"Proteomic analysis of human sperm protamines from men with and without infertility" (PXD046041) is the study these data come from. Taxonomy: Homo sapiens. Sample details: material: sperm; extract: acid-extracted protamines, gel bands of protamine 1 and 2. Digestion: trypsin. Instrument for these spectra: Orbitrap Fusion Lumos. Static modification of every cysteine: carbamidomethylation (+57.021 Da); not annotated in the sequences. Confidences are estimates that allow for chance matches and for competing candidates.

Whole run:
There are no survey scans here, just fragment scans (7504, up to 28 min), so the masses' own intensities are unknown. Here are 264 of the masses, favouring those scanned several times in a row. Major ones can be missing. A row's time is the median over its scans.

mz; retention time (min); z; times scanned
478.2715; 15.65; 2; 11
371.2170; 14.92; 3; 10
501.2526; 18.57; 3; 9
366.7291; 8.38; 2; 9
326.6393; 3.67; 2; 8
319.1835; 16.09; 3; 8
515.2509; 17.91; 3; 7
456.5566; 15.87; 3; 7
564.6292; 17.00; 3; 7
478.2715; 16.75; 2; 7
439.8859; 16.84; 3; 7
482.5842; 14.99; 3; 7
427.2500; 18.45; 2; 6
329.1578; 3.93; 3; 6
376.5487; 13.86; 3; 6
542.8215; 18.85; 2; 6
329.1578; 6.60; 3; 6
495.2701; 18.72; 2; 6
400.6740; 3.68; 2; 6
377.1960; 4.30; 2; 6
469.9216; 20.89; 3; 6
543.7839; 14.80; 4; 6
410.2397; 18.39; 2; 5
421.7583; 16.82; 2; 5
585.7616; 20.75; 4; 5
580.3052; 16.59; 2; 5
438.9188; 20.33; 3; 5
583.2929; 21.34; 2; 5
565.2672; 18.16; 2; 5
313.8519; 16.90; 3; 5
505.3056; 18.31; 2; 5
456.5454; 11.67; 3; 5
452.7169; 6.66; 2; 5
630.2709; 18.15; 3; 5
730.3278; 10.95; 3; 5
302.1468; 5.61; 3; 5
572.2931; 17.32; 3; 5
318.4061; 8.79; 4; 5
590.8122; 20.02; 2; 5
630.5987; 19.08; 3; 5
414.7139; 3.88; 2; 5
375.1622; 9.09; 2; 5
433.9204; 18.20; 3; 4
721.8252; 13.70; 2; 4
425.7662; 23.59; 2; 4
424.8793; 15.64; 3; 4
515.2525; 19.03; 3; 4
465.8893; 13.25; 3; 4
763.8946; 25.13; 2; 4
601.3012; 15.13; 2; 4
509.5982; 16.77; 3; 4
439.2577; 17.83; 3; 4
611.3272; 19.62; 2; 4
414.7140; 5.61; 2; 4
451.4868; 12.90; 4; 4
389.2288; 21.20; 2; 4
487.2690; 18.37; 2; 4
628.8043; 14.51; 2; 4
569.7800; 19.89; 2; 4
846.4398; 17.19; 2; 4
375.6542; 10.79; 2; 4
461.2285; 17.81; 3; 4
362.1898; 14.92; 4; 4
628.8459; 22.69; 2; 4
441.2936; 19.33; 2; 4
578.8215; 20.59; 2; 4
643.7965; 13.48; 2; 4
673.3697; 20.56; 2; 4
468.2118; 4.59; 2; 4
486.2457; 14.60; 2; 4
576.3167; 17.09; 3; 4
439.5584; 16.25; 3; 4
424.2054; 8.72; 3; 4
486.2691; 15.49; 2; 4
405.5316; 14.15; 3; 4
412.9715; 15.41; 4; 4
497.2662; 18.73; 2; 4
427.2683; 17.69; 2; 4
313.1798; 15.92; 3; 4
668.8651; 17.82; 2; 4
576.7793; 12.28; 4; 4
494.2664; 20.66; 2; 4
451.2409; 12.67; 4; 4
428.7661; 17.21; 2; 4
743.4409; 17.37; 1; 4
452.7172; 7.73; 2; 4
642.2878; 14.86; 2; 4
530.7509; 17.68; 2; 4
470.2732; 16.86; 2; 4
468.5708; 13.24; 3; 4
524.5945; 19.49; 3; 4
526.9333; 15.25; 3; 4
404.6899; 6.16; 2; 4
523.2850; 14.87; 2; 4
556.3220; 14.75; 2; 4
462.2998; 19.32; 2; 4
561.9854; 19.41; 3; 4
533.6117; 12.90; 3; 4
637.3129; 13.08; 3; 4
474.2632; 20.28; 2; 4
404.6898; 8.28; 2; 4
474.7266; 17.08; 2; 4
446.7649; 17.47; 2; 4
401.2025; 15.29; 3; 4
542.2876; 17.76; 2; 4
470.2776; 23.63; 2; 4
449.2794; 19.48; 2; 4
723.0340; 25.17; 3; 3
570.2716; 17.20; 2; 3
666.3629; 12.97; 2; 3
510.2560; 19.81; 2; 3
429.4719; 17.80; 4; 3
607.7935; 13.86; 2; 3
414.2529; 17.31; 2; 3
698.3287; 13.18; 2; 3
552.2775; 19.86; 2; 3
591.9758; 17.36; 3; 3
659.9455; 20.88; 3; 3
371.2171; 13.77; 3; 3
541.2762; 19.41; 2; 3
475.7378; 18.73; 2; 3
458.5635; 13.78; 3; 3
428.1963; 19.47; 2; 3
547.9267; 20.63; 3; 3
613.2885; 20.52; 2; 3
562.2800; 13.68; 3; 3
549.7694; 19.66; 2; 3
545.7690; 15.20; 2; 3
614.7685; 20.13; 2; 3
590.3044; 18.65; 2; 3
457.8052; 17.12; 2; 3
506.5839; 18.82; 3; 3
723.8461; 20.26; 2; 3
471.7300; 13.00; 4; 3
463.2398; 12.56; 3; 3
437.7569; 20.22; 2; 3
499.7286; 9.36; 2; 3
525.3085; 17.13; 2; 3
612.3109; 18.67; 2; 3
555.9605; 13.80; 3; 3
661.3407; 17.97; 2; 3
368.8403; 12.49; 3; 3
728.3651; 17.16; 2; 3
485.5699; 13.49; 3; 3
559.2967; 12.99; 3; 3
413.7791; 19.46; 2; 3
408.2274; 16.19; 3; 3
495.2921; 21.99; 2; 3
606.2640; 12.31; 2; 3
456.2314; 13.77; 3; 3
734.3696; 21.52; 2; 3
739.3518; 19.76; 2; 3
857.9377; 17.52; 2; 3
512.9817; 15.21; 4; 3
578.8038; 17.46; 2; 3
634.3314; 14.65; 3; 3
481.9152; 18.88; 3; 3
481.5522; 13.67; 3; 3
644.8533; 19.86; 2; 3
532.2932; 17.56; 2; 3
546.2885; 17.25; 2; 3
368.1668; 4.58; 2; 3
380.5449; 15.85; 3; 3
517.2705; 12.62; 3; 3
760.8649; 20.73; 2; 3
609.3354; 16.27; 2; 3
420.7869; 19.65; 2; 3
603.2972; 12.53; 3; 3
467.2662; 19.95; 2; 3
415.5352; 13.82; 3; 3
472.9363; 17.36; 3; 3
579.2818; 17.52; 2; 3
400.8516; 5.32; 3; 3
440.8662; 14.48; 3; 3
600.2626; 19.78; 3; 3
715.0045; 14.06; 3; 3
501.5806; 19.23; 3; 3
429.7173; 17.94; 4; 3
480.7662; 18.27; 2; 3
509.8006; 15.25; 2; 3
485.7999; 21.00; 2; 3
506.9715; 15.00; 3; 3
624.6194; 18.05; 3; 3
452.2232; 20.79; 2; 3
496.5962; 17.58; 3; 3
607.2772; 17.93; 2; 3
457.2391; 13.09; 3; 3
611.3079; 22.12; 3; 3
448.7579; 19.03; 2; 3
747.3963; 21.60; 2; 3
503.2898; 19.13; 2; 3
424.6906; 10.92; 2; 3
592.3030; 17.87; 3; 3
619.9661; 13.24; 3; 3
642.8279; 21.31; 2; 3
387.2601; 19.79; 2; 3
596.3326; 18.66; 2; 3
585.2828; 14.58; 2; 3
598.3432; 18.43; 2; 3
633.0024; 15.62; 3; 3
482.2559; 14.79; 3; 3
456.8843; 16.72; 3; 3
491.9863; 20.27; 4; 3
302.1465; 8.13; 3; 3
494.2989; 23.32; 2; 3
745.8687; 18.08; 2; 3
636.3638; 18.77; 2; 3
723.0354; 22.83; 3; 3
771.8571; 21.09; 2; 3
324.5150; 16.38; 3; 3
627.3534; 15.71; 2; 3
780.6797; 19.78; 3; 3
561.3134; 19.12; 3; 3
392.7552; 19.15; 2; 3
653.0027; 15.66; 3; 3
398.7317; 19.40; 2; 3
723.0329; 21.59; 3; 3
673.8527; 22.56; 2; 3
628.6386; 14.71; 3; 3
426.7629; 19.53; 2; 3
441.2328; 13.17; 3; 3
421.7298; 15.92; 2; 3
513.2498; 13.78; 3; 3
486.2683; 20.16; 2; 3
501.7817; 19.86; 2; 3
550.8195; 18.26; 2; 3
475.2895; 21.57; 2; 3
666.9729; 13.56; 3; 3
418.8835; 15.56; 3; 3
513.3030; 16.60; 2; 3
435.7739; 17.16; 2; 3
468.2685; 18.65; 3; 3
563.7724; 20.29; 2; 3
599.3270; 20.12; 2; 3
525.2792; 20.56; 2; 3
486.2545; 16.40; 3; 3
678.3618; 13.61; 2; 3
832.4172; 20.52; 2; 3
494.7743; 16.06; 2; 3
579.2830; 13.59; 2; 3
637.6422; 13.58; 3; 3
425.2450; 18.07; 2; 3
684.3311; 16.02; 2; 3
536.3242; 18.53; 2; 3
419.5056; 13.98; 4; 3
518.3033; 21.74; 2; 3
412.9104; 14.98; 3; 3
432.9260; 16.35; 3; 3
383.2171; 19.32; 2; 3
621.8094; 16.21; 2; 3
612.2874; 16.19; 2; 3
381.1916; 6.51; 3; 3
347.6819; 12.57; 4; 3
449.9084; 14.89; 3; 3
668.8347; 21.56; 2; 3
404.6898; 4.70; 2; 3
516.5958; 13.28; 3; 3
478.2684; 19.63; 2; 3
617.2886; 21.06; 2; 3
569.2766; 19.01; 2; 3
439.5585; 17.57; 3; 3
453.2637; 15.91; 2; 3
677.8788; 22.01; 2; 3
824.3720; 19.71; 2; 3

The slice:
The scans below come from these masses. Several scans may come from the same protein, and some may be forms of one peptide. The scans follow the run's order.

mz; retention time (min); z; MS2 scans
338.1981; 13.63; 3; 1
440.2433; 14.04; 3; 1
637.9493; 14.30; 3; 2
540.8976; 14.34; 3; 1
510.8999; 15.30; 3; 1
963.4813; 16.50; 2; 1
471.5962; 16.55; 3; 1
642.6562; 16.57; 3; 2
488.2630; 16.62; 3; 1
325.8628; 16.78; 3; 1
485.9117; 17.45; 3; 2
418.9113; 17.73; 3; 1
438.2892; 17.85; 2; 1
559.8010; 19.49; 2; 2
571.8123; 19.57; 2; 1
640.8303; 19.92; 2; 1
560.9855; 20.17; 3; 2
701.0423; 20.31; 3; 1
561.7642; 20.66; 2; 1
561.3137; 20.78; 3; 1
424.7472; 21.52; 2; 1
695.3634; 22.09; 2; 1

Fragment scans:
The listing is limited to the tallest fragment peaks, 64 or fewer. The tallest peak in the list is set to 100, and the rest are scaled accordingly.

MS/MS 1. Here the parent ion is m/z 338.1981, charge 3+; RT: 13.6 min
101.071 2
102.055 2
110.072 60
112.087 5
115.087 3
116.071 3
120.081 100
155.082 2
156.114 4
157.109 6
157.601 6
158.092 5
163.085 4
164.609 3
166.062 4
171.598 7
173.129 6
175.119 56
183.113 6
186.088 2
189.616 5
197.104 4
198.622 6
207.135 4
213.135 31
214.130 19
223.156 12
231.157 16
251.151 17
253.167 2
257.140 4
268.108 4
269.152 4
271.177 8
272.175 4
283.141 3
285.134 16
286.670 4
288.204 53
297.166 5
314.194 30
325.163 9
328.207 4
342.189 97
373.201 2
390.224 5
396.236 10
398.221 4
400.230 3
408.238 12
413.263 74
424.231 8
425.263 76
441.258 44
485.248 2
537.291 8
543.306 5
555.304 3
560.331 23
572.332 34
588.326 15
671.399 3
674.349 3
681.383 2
Fragment annotation:
175.119: y1 +R
288.204: y2 +L
425.263: y3 +H
213.135: y3++
572.332: y4 +F
286.670: y4++
671.399: y5 +V
400.230: y6++ +Q
214.130: b2 +RG
342.189: b3 +Q
171.598: b3++
441.258: b4 +V
588.326: b5 +F
157.109: y1-H2O
158.092: y1-NH3
271.177: y2-NH3
408.238: y3-NH3
555.304: y4-NH3
197.104: b2-NH3
325.163: b3-NH3
163.085: b3-NH3++
424.231: b4-NH3
314.194: a3
413.263: a4
560.331: a5
186.088: internal-GQ
223.156: internal-HL-CO
251.151: internal-HL
257.140: internal-FH-CO
285.134: internal-FH
398.221: internal-FHL
101.071: immonium Q
110.072: immonium H
112.087: immonium R-NH3
120.081: immonium F
Top hit: RGQVFHLR
Match probability: 99%
From: Protein-glutamine gamma-glutamyltransferase 4 (TGM4, P49221)

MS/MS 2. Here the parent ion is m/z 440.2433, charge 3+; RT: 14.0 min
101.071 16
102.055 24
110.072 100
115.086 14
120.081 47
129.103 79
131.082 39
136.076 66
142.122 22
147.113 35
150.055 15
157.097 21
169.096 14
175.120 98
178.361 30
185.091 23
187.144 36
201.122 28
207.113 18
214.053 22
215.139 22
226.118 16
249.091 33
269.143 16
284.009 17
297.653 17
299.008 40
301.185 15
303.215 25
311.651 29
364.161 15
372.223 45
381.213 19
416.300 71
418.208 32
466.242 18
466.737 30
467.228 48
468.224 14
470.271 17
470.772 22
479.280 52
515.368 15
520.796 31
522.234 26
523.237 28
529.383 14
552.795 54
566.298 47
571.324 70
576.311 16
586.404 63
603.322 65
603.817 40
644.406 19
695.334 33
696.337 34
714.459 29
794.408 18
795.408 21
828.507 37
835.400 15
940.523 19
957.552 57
Fragment annotation:
175.120: y1 +R
303.215: y2 +K
416.300: y3 +L
529.383: y4 +I
586.404: y5 +G
714.459: y6 +Q
828.507: y7 +N
957.552: y8 +E
479.280: y8++
552.795: y9++ +M[Oxidation]
603.322: y10++ +T
215.139: b2 +IT
940.523: y8-NH3
470.271: y8-H2O++
470.772: y8-NH3++
520.796: y9-CH4SO++
571.324: y10-CH4SO++
187.144: a2
101.071: immonium Q
102.055: immonium E
Top hit: ITM[Oxidation]ENQGILKR
Match probability: 99%
From: Sperm axonemal maintenance protein CFAP97D1 (CFAP97D1, B2RV13)

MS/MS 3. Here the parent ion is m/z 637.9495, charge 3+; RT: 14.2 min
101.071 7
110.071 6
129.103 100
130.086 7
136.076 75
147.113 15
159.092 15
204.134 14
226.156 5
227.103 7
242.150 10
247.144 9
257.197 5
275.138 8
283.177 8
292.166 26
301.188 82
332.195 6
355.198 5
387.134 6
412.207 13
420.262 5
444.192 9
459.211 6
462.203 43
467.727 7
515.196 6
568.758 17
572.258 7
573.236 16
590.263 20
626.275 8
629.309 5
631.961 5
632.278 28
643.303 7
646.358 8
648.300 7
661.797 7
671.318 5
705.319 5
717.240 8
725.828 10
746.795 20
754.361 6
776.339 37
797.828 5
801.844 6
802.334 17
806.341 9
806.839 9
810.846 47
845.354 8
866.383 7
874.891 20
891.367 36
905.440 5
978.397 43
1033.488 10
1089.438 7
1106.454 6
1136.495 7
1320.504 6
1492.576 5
Fragment annotation:
147.113: y1 +K
204.134: y2 +G
301.188: y3 +P
590.263: y5 +Q[Deamidated]C
776.339: y6 +W
891.367: y7 +D
978.397: y8 +S
1106.454: y9 +Q
1492.576: y12 +PEC
746.795: y12++
810.846: y13++ +K
874.891: y14++ +K
292.166: b2 +YK
420.262: b3 +K
646.358: b5 +PE
467.727: b7++ +CQ
1136.495: b9 +SD
568.758: b9++
661.797: b10++ +W
806.341: b12++ +Q[Deamidated]C
129.103: y1-H2O
130.086: y1-NH3
283.177: y3-H2O
444.192: y4-NH3
573.236: y5-NH3
1089.438: y9-NH3
801.844: y13-H2O++
802.334: y13-NH3++
866.383: y14-NH3++
275.138: b2-NH3
459.211: b7-NH3++
797.828: b12-NH3++
632.278: precursor-NH3+++
226.156: internal-KP
227.103: internal-PE
257.197: internal-KK
355.198: internal-KPE
387.134: internal-PEC
515.196: internal-PECQ
101.071: immonium Q
136.076: immonium Y
159.092: immonium W
806.839: b12++ iso1
Top hit: YKKPECQSDWQ[Deamidated]CPGK
Match probability: 95%
From: Antileukoproteinase (SLPI, P03973)

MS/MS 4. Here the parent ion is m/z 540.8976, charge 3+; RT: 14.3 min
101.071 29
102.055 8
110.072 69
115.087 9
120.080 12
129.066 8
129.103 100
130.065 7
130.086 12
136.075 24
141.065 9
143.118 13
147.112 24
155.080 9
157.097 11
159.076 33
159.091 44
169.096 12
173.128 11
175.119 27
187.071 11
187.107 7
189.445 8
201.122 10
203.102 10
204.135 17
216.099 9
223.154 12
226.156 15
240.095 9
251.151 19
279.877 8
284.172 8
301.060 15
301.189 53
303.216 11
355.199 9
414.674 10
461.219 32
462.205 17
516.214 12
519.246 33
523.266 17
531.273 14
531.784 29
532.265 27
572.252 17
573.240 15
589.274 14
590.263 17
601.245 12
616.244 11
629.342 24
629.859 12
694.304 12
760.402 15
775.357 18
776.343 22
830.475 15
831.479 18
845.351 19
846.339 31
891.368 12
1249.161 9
Relative to scan 3, this peptide measures about 291.16 Da lighter. The peaks in common include scan 3's y1, y2, y3, y5, y6 and y7. Shifted by that mass, divided by the ion's charge: that scan's b5 to 355.199 (b3 here), b9 to 845.351 (b7 here), b10++ to 516.214 (b8++ here).
Fragment annotation:
147.112: y1 +K
204.135: y2 +G
301.189: y3 +P
461.219: y4 +C
590.263: y5 +Q[Deamidated]
776.343: y6 +W
891.368: y7 +D
226.156: b2 +KP
355.199: b3 +E
845.351: b7
516.214: b8++ +W
129.103: y1-H2O
130.086: y1-NH3
187.107: y2-NH3
573.240: y5-NH3
169.096: b3-H2O++
101.071: immonium Q
102.055: immonium E
159.091: immonium W
Top hit: KPECQSDWQ[Deamidated]CPGK
Match probability: 98%
From: Antileukoproteinase (SLPI, P03973)

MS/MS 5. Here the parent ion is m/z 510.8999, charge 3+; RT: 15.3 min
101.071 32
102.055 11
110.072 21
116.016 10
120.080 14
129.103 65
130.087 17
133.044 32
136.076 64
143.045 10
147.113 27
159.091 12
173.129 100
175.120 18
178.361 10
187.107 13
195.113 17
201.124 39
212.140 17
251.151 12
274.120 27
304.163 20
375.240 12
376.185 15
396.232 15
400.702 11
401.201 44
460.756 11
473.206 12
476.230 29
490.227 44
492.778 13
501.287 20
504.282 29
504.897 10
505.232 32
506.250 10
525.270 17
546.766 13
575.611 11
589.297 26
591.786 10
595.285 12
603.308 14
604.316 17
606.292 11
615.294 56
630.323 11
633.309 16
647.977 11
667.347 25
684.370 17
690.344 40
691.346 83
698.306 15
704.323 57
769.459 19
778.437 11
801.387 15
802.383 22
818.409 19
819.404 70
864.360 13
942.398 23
Fragment annotation:
147.113: y1 +K
376.185: y3 +ND
490.227: y4 +N
589.297: y5 +V
704.323: y6 +D
864.360: y7 +C
375.240: b3 +KFV
504.282: b4 +E
667.347: b5 +Y
942.398: b7 +CD
129.103: y1-H2O
130.087: y1-NH3
473.206: y4-NH3
504.897: precursor-H2O+++
505.232: precursor-NH3+++
102.055: immonium E
120.080: immonium F
133.044: immonium C(cam)
136.076: immonium Y
Top hit: KFVEYCDVNNDK
Match probability: 99%
From: SPARC-related modular calcium-binding protein 2 (SMOC2, Q9H3U7)

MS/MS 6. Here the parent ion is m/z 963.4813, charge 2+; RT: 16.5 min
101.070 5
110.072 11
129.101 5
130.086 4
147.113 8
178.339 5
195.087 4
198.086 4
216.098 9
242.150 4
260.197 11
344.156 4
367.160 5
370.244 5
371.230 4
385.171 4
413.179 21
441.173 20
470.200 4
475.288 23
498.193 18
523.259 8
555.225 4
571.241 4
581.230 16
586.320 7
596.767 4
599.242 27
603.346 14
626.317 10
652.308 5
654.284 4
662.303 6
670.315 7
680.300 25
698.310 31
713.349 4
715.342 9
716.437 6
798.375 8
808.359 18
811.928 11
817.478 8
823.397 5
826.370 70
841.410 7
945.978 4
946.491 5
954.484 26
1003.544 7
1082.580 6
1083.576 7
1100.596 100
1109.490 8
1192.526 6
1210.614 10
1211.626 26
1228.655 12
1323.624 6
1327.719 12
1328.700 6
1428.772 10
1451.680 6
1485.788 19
Fragment annotation:
147.113: y1 +K
260.197: y2 +I
475.288: y4 +SQ
603.346: y5 +Q
716.437: y6 +I
817.478: y7 +T
1003.544: y9 +GE
1100.596: y10 +P
1228.655: y11 +Q
1327.719: y12 +V
1428.772: y13 +T
1485.788: y14 +G
811.928: y15++ +H
441.173: b4
498.193: b5 +G
599.242: b6 +T
698.310: b7 +V
826.370: b8 +Q
1109.490: b11 +PGE
1323.624: b13 +TI
1451.680: b14 +Q
129.101: y1-H2O
130.086: y1-NH3
370.244: y3-H2O
371.230: y3-NH3
586.320: y5-NH3
1082.580: y10-H2O
1083.576: y10-NH3
1211.626: y11-NH3
581.230: b6-H2O
680.300: b7-H2O
808.359: b8-H2O
1192.526: b12-H2O
596.767: b12-H2O++
413.179: a4
470.200: a5
670.315: a7
798.375: a8
954.484: precursor-H2O++
195.087: internal-HG
198.086: internal-QS-H2O
216.098: internal-QS
242.150: internal-IQ
344.156: internal-QSQ
385.171: internal-PGET
626.317: internal-PGETIQ
101.070: immonium Q
110.072: immonium H
Top hit: TSDHGTVQPGETIQSQIK
Match probability: 99%
From: Protein-glutamine gamma-glutamyltransferase 4 (TGM4, P49221)

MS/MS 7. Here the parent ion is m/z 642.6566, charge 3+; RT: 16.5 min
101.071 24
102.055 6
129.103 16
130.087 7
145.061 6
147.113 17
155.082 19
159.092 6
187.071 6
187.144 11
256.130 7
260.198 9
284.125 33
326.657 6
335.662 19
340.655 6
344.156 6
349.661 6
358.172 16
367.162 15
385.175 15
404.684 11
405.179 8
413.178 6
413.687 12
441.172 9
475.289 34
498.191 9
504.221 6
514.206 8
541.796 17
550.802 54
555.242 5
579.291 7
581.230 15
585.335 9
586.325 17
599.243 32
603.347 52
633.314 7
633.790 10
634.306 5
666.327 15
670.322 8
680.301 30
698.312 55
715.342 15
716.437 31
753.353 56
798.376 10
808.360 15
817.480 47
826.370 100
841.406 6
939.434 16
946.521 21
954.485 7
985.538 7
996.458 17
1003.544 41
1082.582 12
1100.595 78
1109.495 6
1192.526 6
The same neutral mass as scan 6, at another charge and at about the same time. Recurring here: that scan's y1, y2, y4, y5, y6, y7, y9 and y10.
Fragment annotation:
147.113: y1 +K
260.198: y2 +I
475.289: y4 +SQ
603.347: y5 +Q
716.437: y6 +I
817.480: y7 +T
946.521: y8 +E
1003.544: y9 +G
1100.595: y10 +P
550.802: y10++
441.172: b4
498.191: b5 +G
599.243: b6 +T
698.312: b7 +V
349.661: b7++
826.370: b8 +Q
413.687: b8++
1109.495: b11 +PGE
555.242: b11++
129.103: y1-H2O
130.087: y1-NH3
585.335: y5-H2O
586.325: y5-NH3
985.538: y9-H2O
1082.582: y10-H2O
541.796: y10-H2O++
581.230: b6-H2O
680.301: b7-H2O
340.655: b7-H2O++
808.360: b8-H2O
404.684: b8-H2O++
405.179: b8-NH3++
1192.526: b12-H2O
413.178: a4
670.322: a7
798.376: a8
155.082: internal-PG
187.071: internal-GE
284.125: internal-PGE
344.156: internal-QSQ
385.175: internal-PGET
101.071: immonium Q
102.055: immonium E
Top hit: TSDHGTVQPGETIQSQIK
Match probability: 99%
From: Protein-glutamine gamma-glutamyltransferase 4 (TGM4, P49221)

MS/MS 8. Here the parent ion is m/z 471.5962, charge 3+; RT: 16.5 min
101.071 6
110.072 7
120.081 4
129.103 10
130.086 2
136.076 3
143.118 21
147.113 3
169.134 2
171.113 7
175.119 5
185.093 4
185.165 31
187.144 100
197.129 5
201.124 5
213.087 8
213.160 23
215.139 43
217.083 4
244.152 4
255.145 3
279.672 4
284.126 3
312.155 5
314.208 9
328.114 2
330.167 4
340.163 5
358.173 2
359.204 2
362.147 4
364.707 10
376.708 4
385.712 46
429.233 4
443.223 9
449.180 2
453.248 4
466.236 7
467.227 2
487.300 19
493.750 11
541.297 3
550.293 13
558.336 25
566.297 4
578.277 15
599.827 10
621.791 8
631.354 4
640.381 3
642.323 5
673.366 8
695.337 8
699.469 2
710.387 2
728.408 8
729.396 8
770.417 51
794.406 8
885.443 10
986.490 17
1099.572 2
Fragment annotation:
147.113: y1 +K
487.300: y4 +PSR
244.152: y4++
558.336: y5 +A
279.672: y5++
673.366: y6 +D
770.417: y7 +P
385.712: y7++
885.443: y8 +D
443.223: y8++
986.490: y9 +T
493.750: y9++
1099.572: y10 +L
550.293: y10++
599.827: y11++ +V
215.139: b2 +TL
314.208: b3 +V
129.103: y1-H2O
130.086: y1-NH3
376.708: y7-H2O++
197.129: b2-H2O
187.144: a2
185.093: internal-PS
185.165: internal-LV-CO
213.087: internal-DP
213.160: internal-LV
217.083: internal-TD
284.126: internal-PDA
312.155: internal-LTD-H2O
328.114: internal-DPD
330.167: internal-LTD
429.233: internal-VLTD
Top hit: TLVLTDPDAPSRK
Match probability: 99%
From: Phosphatidylethanolamine-binding protein 1 (PEBP1, P30086)

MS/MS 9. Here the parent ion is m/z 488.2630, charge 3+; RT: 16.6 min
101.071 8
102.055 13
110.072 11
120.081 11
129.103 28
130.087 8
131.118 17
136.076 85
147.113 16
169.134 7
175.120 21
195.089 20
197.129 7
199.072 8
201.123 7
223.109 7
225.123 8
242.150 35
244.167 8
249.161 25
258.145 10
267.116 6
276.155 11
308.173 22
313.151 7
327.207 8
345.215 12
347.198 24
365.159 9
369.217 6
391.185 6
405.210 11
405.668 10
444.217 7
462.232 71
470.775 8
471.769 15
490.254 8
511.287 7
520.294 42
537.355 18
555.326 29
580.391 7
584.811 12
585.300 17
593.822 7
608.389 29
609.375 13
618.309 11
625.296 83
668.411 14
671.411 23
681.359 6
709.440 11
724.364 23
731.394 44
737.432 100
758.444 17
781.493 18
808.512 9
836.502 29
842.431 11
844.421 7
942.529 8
Fragment annotation:
147.113: y1 +K
345.215: y3 +PT
671.411: y6 +PTK
758.444: y7 +S
593.822: y10++ +QNW
405.210: b3 +YLQ
129.103: y1-H2O
130.087: y1-NH3
327.207: y3-H2O
584.811: y10-H2O++
585.300: y10-NH3++
249.161: a2
101.071: immonium Q
136.076: immonium Y
Top hit: YLQNWSPTKPTK
Match probability: 98%
From: Protein Flattop (CFAP126, Q5VTH2)

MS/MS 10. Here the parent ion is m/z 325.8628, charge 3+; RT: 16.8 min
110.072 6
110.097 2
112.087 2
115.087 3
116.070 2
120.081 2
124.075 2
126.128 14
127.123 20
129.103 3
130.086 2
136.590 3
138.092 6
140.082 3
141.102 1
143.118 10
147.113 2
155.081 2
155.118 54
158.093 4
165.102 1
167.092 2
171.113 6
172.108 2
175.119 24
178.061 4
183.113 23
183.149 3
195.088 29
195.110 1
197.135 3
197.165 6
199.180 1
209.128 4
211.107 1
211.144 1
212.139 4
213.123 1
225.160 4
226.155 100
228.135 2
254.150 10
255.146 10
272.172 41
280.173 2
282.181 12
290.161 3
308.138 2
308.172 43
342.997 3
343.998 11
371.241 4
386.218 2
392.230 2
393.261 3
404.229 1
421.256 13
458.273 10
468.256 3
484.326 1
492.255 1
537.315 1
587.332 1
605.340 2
Fragment annotation:
175.119: y1 +R
272.172: y2 +P
136.590: y2++
371.241: y3 +V
458.273: y4 +S
195.088: b2 +GH
308.172: b3 +L
421.256: b4 +L
605.340: b6 +PS
158.093: y1-NH3
255.146: y2-NH3
537.315: y5-H2O
290.161: b3-H2O
587.332: b6-H2O
392.230: b8-H2O++
167.092: a2
393.261: a4
110.072: immonium H
112.087: immonium R-NH3
Top hit: GHLLPSVPR
Match probability: 99%
From: Protein Flattop (CFAP126, Q5VTH2)

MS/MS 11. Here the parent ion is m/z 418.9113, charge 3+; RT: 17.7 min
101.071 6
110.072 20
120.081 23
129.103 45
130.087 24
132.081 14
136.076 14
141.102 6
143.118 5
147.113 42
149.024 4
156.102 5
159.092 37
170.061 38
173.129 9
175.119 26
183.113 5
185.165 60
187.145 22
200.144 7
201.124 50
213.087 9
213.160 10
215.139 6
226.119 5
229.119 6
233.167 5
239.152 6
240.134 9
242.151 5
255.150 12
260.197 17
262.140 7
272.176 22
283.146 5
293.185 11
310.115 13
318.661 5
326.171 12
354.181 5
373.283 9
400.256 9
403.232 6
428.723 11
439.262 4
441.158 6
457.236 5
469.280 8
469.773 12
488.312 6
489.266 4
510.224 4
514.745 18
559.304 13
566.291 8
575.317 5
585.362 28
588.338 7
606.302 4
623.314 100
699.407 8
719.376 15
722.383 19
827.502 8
Fragment annotation:
147.113: y1 +K
260.197: y2 +L
373.283: y3 +L
187.145: y3++
488.312: y4 +D
585.362: y5 +P
293.185: y5++
699.407: y6 +N
827.502: y7 +K
129.103: y1-H2O
130.087: y1-NH3
469.280: y8-H2O++
469.773: y8-NH3++
489.266: b8-H2O++
272.176: a2
326.171: internal-PDL
101.071: immonium Q
159.092: immonium W
Top hit: WIQKNPDLLK
Match probability: 99%
From: Protein Flattop (CFAP126, Q5VTH2)

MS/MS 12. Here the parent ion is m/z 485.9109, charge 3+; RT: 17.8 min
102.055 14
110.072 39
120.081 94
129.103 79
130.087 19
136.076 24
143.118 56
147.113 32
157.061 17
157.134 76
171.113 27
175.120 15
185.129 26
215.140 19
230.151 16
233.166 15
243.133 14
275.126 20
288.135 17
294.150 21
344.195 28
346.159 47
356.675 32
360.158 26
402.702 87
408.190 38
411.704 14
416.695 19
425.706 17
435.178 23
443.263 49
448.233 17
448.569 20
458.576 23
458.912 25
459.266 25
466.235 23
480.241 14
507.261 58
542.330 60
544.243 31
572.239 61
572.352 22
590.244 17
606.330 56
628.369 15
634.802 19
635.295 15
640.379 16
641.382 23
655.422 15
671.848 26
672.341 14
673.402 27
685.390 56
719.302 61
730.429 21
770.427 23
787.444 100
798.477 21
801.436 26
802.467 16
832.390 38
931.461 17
Fragment annotation:
147.113: y1 +K
294.150: y2 +M[Oxidation]
408.190: y3 +N
507.261: y4 +V
606.330: y5 +V
590.244: b4
425.706: b6++ +FL
129.103: y1-H2O
130.087: y1-NH3
230.151: y2-CH4SO
344.195: y3-CH4SO
443.263: y4-CH4SO
542.330: y5-CH4SO
435.178: b3-H2O
572.239: b4-H2O
719.302: b5-H2O
360.158: b5-H2O++
832.390: b6-H2O
416.695: b6-H2O++
931.461: b7-H2O
466.235: b7-H2O++
102.055: a1
288.135: a2
480.241: precursor-NH3+++
110.072: immonium H
120.081: immonium F
Top hit: EWHHFLVVNM[Oxidation]K
Match probability: 99%
From: Phosphatidylethanolamine-binding protein 1 (PEBP1, P30086)

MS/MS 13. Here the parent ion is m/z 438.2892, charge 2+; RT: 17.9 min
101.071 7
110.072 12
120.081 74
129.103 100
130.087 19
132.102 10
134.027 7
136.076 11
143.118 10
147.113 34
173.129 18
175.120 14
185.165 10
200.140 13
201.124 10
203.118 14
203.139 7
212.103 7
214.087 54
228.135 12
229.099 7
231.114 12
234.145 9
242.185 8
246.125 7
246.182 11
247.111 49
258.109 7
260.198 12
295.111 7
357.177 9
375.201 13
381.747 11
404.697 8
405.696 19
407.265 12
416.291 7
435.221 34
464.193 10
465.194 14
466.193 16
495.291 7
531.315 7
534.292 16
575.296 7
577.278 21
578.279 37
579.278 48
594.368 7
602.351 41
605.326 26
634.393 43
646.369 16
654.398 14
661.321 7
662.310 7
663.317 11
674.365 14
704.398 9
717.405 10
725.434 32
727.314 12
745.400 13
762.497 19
Fragment annotation:
147.113: y1 +K
260.198: y2 +L
407.265: y3 +F
634.393: y5 +NI
762.497: y6 +K
381.747: y6++
242.185: b2 +LK
129.103: y1-H2O
130.087: y1-NH3
375.201: internal-NIF
120.081: immonium F
Top hit: LKNIFLK
Match probability: 90%
From: Electron transfer flavoprotein regulatory factor 1 (ETFRF1, Q6IPR1)
Likely interfering peptide: VLQATVVAVGSGSK, 3+, precursor 439.26. Ions: y2 234.145, y5 435.221, y6 534.292, y7 605.326, y8 704.398

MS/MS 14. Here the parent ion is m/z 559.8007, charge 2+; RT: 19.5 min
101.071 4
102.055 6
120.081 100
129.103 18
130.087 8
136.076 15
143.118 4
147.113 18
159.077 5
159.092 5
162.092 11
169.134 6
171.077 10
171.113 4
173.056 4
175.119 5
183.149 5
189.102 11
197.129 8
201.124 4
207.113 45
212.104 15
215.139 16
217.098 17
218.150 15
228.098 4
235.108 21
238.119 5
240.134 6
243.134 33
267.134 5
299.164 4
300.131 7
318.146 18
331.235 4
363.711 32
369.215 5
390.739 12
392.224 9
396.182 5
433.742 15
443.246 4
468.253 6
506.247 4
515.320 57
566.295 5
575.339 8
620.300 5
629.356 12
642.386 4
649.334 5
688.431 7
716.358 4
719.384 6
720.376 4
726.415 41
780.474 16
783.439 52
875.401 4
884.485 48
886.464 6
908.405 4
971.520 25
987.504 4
Fragment annotation:
147.113: y1 +K
218.150: y2 +A
331.235: y3 +I
515.320: y5 +PS
726.415: y7 +PN
363.711: y7++
783.439: y8 +G
392.224: y8++
884.485: y9 +T
971.520: y10 +S
235.108: b2 +FS
129.103: y1-H2O
130.087: y1-NH3
201.124: y2-NH3
433.742: y9-H2O++
217.098: b2-H2O
318.146: b3-H2O
207.113: a2
159.077: internal-TG
212.104: internal-PN
369.215: internal-PSIA
120.081: immonium F
Top hit: FSTGPNPSIAK
Match probability: 90%
From: Protein-glutamine gamma-glutamyltransferase 4 (TGM4, P49221)

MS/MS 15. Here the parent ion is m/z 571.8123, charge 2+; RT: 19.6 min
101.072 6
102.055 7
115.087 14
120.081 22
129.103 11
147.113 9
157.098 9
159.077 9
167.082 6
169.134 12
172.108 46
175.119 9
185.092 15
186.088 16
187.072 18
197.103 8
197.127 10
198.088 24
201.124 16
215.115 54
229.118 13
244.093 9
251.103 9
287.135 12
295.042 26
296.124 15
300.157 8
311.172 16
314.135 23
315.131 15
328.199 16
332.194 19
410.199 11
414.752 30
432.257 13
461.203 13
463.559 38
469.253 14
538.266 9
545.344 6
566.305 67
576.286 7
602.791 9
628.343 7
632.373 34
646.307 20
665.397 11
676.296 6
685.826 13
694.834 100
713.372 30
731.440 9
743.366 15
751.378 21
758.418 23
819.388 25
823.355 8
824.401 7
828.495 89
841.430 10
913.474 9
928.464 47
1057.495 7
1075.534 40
Fragment annotation:
175.119: y1 +R
432.257: y4 +GSL
545.344: y5 +L
632.373: y6 +S
731.440: y7 +V
828.495: y8 +P
414.752: y8++
186.088: b3 +AGG
315.131: b4 +E
101.072: a2
287.135: a4
102.055: immonium E
Top hit: AGGEPVSLGSLR
Match probability: 99%
From: Glutathione peroxidase 1 (GPX1, P07203)

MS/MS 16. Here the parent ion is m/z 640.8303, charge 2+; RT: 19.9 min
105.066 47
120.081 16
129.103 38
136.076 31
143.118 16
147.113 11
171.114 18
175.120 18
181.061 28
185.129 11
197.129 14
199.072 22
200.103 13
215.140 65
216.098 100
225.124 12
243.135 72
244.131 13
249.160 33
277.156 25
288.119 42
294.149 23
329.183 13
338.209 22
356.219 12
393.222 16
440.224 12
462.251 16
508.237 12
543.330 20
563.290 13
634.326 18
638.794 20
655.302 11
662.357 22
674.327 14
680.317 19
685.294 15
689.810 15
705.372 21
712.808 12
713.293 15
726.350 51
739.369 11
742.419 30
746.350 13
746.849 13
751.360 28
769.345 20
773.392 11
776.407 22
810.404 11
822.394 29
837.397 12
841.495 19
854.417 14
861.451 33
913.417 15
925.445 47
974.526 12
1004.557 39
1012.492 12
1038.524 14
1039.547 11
Fragment annotation:
147.113: y1 +K
294.149: y2 +M[Oxidation]
393.222: y3 +V
726.350: y6 +GEF
854.417: y7 +Q
925.445: y8 +A
1038.524: y9 +I
243.135: b2 +EL
356.219: b3 +I
129.103: y1-H2O
662.357: y6-CH4SO
837.397: y7-NH3
861.451: y8-CH4SO
974.526: y9-CH4SO
225.124: b2-H2O
338.209: b3-H2O
215.140: a2
120.081: immonium F
Top hit: ELIAQGEFVM[Oxidation]K
Match probability: 99%
From: Electron transfer flavoprotein regulatory factor 1 (ETFRF1, Q6IPR1)

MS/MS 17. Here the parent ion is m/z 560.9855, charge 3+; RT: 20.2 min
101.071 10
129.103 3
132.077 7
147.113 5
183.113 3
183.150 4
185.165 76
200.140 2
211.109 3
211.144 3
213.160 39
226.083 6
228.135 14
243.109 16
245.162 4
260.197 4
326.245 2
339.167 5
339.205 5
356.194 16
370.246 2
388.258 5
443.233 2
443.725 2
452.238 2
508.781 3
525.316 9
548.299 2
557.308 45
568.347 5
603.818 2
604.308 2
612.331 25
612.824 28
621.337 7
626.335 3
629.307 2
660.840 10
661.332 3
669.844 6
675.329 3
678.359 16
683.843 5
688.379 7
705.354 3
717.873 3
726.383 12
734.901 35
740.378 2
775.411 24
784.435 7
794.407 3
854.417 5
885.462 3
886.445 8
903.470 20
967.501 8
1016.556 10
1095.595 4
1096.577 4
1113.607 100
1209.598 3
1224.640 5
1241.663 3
Fragment annotation:
147.113: y1 +K
260.197: y2 +L
388.258: y3 +Q
525.316: y4 +H
688.379: y5 +Y
775.411: y6 +S
903.470: y7 +Q
452.238: y7++
1016.556: y8 +L
508.781: y8++
1113.607: y9 +P
557.308: y9++
1241.663: y10 +Q
621.337: y10++
678.359: y11++ +N
734.901: y12++ +L
784.435: y13++ +V
213.160: b2 +LV
326.245: b3 +L
568.347: b5 +NQ
129.103: y1-H2O
370.246: y3-H2O
885.462: y7-H2O
886.445: y7-NH3
443.233: y7-H2O++
443.725: y7-NH3++
1095.595: y9-H2O
1096.577: y9-NH3
548.299: y9-H2O++
1224.640: y10-NH3
612.331: y10-H2O++
612.824: y10-NH3++
669.844: y11-NH3++
726.383: y12-NH3++
185.165: a2
183.150: internal-PL-CO
200.140: internal-LN-CO
211.144: internal-PL
228.135: internal-LN
243.109: internal-NQ
339.205: internal-QPL
356.194: internal-LNQ
101.071: immonium Q
Top hit: LVLNQPLQSYHQLK
Match probability: 99%
From: Protein-glutamine gamma-glutamyltransferase 4 (TGM4, P49221)

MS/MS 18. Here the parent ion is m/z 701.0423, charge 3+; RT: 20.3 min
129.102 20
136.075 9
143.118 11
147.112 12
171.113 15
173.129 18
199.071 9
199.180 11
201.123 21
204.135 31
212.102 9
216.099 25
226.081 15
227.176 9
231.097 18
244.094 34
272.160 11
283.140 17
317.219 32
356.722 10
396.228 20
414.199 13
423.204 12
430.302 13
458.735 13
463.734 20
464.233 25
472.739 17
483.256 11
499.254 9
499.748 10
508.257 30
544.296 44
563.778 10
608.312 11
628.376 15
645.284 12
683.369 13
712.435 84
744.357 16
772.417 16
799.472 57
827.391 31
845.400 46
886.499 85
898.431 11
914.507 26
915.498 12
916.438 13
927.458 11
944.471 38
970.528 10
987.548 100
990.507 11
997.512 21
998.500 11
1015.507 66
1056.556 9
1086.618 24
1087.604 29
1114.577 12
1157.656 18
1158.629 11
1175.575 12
Fragment annotation:
147.112: y1 +K
204.135: y2 +G
317.219: y3 +L
430.302: y4 +I
712.435: y7 +PNA
356.722: y7++
799.472: y8 +S
886.499: y9 +S
987.548: y10 +T
1086.618: y11 +V
1157.656: y12 +A
244.094: b2 +NE
645.284: b6
744.357: b7 +V
845.400: b8 +T
423.204: b8++
944.471: b9 +V
472.739: b9++
1015.507: b10 +A
508.257: b10++
1114.577: b11 +V
608.312: b12++ +T
129.102: y1-H2O
970.528: y10-NH3
226.081: b2-H2O
827.391: b8-H2O
414.199: b8-H2O++
463.734: b9-H2O++
499.254: b10-H2O++
499.748: b10-NH3++
216.099: a2
143.118: internal-VA-CO
171.113: internal-VA
173.129: internal-VT-CO
199.180: internal-IL-CO
201.123: internal-VT
212.102: internal-PN
227.176: internal-IL
272.160: internal-TVA
283.140: internal-PNA
396.228: internal-PNAI
Top hit: NESGKEVTVAVTSSPNAILGK
Match probability: 99%
From: Protein-glutamine gamma-glutamyltransferase 4 (TGM4, P49221)

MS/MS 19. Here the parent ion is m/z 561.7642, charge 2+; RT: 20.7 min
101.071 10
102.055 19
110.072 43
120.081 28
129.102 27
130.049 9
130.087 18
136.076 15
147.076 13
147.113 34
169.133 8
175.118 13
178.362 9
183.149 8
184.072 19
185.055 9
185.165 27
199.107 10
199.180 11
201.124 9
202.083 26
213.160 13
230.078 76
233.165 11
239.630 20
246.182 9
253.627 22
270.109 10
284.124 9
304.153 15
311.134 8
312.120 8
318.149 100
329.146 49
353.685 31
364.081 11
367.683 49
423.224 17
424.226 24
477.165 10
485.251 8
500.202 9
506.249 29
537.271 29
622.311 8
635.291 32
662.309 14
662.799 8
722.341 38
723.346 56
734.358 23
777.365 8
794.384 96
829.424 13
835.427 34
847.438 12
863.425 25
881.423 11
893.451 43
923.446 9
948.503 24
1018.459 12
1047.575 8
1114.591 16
Fragment annotation:
147.113: y1 +K
423.224: y3 +FE
537.271: y4 +N
723.346: y5 +W
794.384: y6 +A
893.451: y7 +V
230.078: b2 +ND
329.146: b3 +V
129.102: y1-H2O
130.087: y1-NH3
777.365: y6-NH3
311.134: b3-H2O
312.120: b3-NH3
202.083: a2
102.055: immonium E
120.081: immonium F
Top hit: NDVAWNFEK
Match probability: 99%
From: Glutathione peroxidase 1 (GPX1, P07203)

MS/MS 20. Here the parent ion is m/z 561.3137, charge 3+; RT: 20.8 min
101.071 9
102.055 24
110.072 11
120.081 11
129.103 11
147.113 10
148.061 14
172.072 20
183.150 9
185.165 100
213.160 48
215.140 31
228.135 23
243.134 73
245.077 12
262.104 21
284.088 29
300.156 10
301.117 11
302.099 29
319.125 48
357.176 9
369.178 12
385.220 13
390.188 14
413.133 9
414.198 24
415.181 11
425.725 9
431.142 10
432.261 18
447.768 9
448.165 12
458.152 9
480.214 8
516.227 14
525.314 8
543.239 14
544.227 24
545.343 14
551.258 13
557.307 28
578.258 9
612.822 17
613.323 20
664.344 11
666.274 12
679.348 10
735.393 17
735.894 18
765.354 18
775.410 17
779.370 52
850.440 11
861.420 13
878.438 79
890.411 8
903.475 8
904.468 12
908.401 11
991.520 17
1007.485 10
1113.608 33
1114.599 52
Relative to scan 17, this peptide measures about 0.98 Da heavier. The peaks in common include that scan's b2, y1, y4, y6, y7, y9 and y9++. Moved by the same mass, divided by the ion's charge: scan 17's y12++ to 735.393.
Fragment annotation:
147.113: y1 +K
525.314: y4 +HQL
775.410: y6 +SY
903.475: y7 +Q
1113.608: y9 +PL
557.307: y9++
735.393: y12++ +LN[Deamidated]Q
213.160: b2 +LV
129.103: y1-H2O
612.822: y10-NH3++
185.165: a2
357.176: internal-LN[Deamidated]Q
101.071: immonium Q
110.072: immonium H
613.323: y10-NH3++ iso1
735.894: y12++ iso1
Top hit: LVLN[Deamidated]QPLQSYHQLK
Match probability: 55%
Other contenders: LVLNQ[Deamidated]PLQSYHQLK (25%)
From: Protein-glutamine gamma-glutamyltransferase 4 (TGM4, P49221), if the peptide is right

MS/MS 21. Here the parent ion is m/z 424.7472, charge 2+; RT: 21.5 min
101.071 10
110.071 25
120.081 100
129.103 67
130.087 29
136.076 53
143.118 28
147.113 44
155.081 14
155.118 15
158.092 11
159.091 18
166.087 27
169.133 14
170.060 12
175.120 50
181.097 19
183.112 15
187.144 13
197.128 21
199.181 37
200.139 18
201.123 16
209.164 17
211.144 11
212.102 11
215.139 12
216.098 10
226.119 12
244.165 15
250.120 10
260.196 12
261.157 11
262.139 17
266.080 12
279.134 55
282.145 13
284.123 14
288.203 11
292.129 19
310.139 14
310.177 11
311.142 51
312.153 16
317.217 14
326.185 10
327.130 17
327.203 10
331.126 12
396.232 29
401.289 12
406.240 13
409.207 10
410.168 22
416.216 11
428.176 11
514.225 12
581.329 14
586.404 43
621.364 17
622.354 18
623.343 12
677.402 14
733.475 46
Fragment annotation:
147.113: y1 +K
409.207: y3 +DF
623.343: y5 +TL
327.203: b3 +KPT
129.103: y1-H2O
130.087: y1-NH3
310.177: b3-NH3
120.081: immonium F
Top hit: KPTLDFK
Match probability: 80%
Other contenders: KPTLFDK (5%)
From: Hemicentin-1 (HMCN1, Q96RW7), if the peptide is right

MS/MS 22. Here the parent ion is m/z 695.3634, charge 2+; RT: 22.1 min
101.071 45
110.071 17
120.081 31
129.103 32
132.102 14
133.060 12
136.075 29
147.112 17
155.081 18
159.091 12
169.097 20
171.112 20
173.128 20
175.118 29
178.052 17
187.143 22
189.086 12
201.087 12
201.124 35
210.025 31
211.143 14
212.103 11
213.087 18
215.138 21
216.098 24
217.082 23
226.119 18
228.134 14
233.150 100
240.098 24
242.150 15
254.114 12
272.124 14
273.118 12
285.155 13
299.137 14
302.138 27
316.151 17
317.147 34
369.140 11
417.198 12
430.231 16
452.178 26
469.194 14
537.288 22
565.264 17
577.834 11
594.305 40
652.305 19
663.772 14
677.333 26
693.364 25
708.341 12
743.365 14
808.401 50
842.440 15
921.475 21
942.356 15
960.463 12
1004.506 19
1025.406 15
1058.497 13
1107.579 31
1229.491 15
Fragment annotation:
132.102: y1 +L
233.150: y2 +T
189.086: b2 +TS
317.147: b3 +Q
430.231: b4 +I
743.365: b7 +QGQ
842.440: b8 +V
1058.497: b10 +SE
215.138: y2-H2O
299.137: b3-H2O
101.071: immonium Q
Top hit: TSQIQGQVSEVTL
Match probability: 99%
From: Protein-glutamine gamma-glutamyltransferase 4 (TGM4, P49221)

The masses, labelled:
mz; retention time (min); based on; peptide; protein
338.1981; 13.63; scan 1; RGQVFHLR; TGM4
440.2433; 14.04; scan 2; ITM[Oxidation]ENQGILKR; CFAP97D1
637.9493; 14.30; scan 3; YKKPECQSDWQ[Deamidated]CPGK; SLPI
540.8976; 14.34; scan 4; KPECQSDWQ[Deamidated]CPGK; SLPI
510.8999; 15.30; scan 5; KFVEYCDVNNDK; SMOC2
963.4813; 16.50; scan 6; TSDHGTVQPGETIQSQIK; TGM4
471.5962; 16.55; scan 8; TLVLTDPDAPSRK; PEBP1
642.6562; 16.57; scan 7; TSDHGTVQPGETIQSQIK; TGM4
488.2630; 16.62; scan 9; YLQNWSPTKPTK; CFAP126
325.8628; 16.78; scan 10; GHLLPSVPR; CFAP126
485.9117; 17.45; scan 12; EWHHFLVVNM[Oxidation]K; PEBP1
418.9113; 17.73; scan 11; WIQKNPDLLK; CFAP126
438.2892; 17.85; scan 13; LKNIFLK; ETFRF1
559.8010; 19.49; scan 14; FSTGPNPSIAK; TGM4
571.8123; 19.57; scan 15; AGGEPVSLGSLR; GPX1
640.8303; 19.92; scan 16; ELIAQGEFVM[Oxidation]K; ETFRF1
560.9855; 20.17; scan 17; LVLNQPLQSYHQLK; TGM4
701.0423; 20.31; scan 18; NESGKEVTVAVTSSPNAILGK; TGM4
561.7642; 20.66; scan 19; NDVAWNFEK; GPX1
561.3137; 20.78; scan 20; LVLN[Deamidated]QPLQSYHQLK (uncertain); TGM4, if the peptide is right
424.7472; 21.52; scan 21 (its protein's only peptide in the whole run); KPTLDFK (uncertain); HMCN1, if the peptide is right (rests on one peptide)
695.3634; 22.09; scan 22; TSQIQGQVSEVTL; TGM4

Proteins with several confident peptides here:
- Scans 1, 6, 7, 14, 17, 18 and 22: 6 peptides of Protein-glutamine gamma-glutamyltransferase 4 (TGM4, P49221). These scans cover residues 38-59, 62-72, 95-115, 529-541 and 634-651 of its 684 residues. Scan 20 may belong here too.
- Scans 3 and 4: 2 peptides of Antileukoproteinase (SLPI, P03973). These scans cover residues 46-60 of its 132 residues.
- Scans 8 and 12: 2 peptides of Phosphatidylethanolamine-binding protein 1 (PEBP1, P30086). These scans cover residues 65-77 and 83-93 of its 187 residues.
- Scans 9, 10 and 11: 3 peptides of Protein Flattop (CFAP126, Q5VTH2). These scans cover residues 18-29, 47-55 and 95-104 of its 177 residues.
- Scans 13 and 16: 2 peptides of Electron transfer flavoprotein regulatory factor 1 (ETFRF1, Q6IPR1). These scans cover residues 36-42 and 54-64 of its 90 residues.
- Scans 15 and 19: 2 peptides of Glutathione peroxidase 1 (GPX1, P07203). These scans cover residues 25-36 and 158-166 of its 203 residues.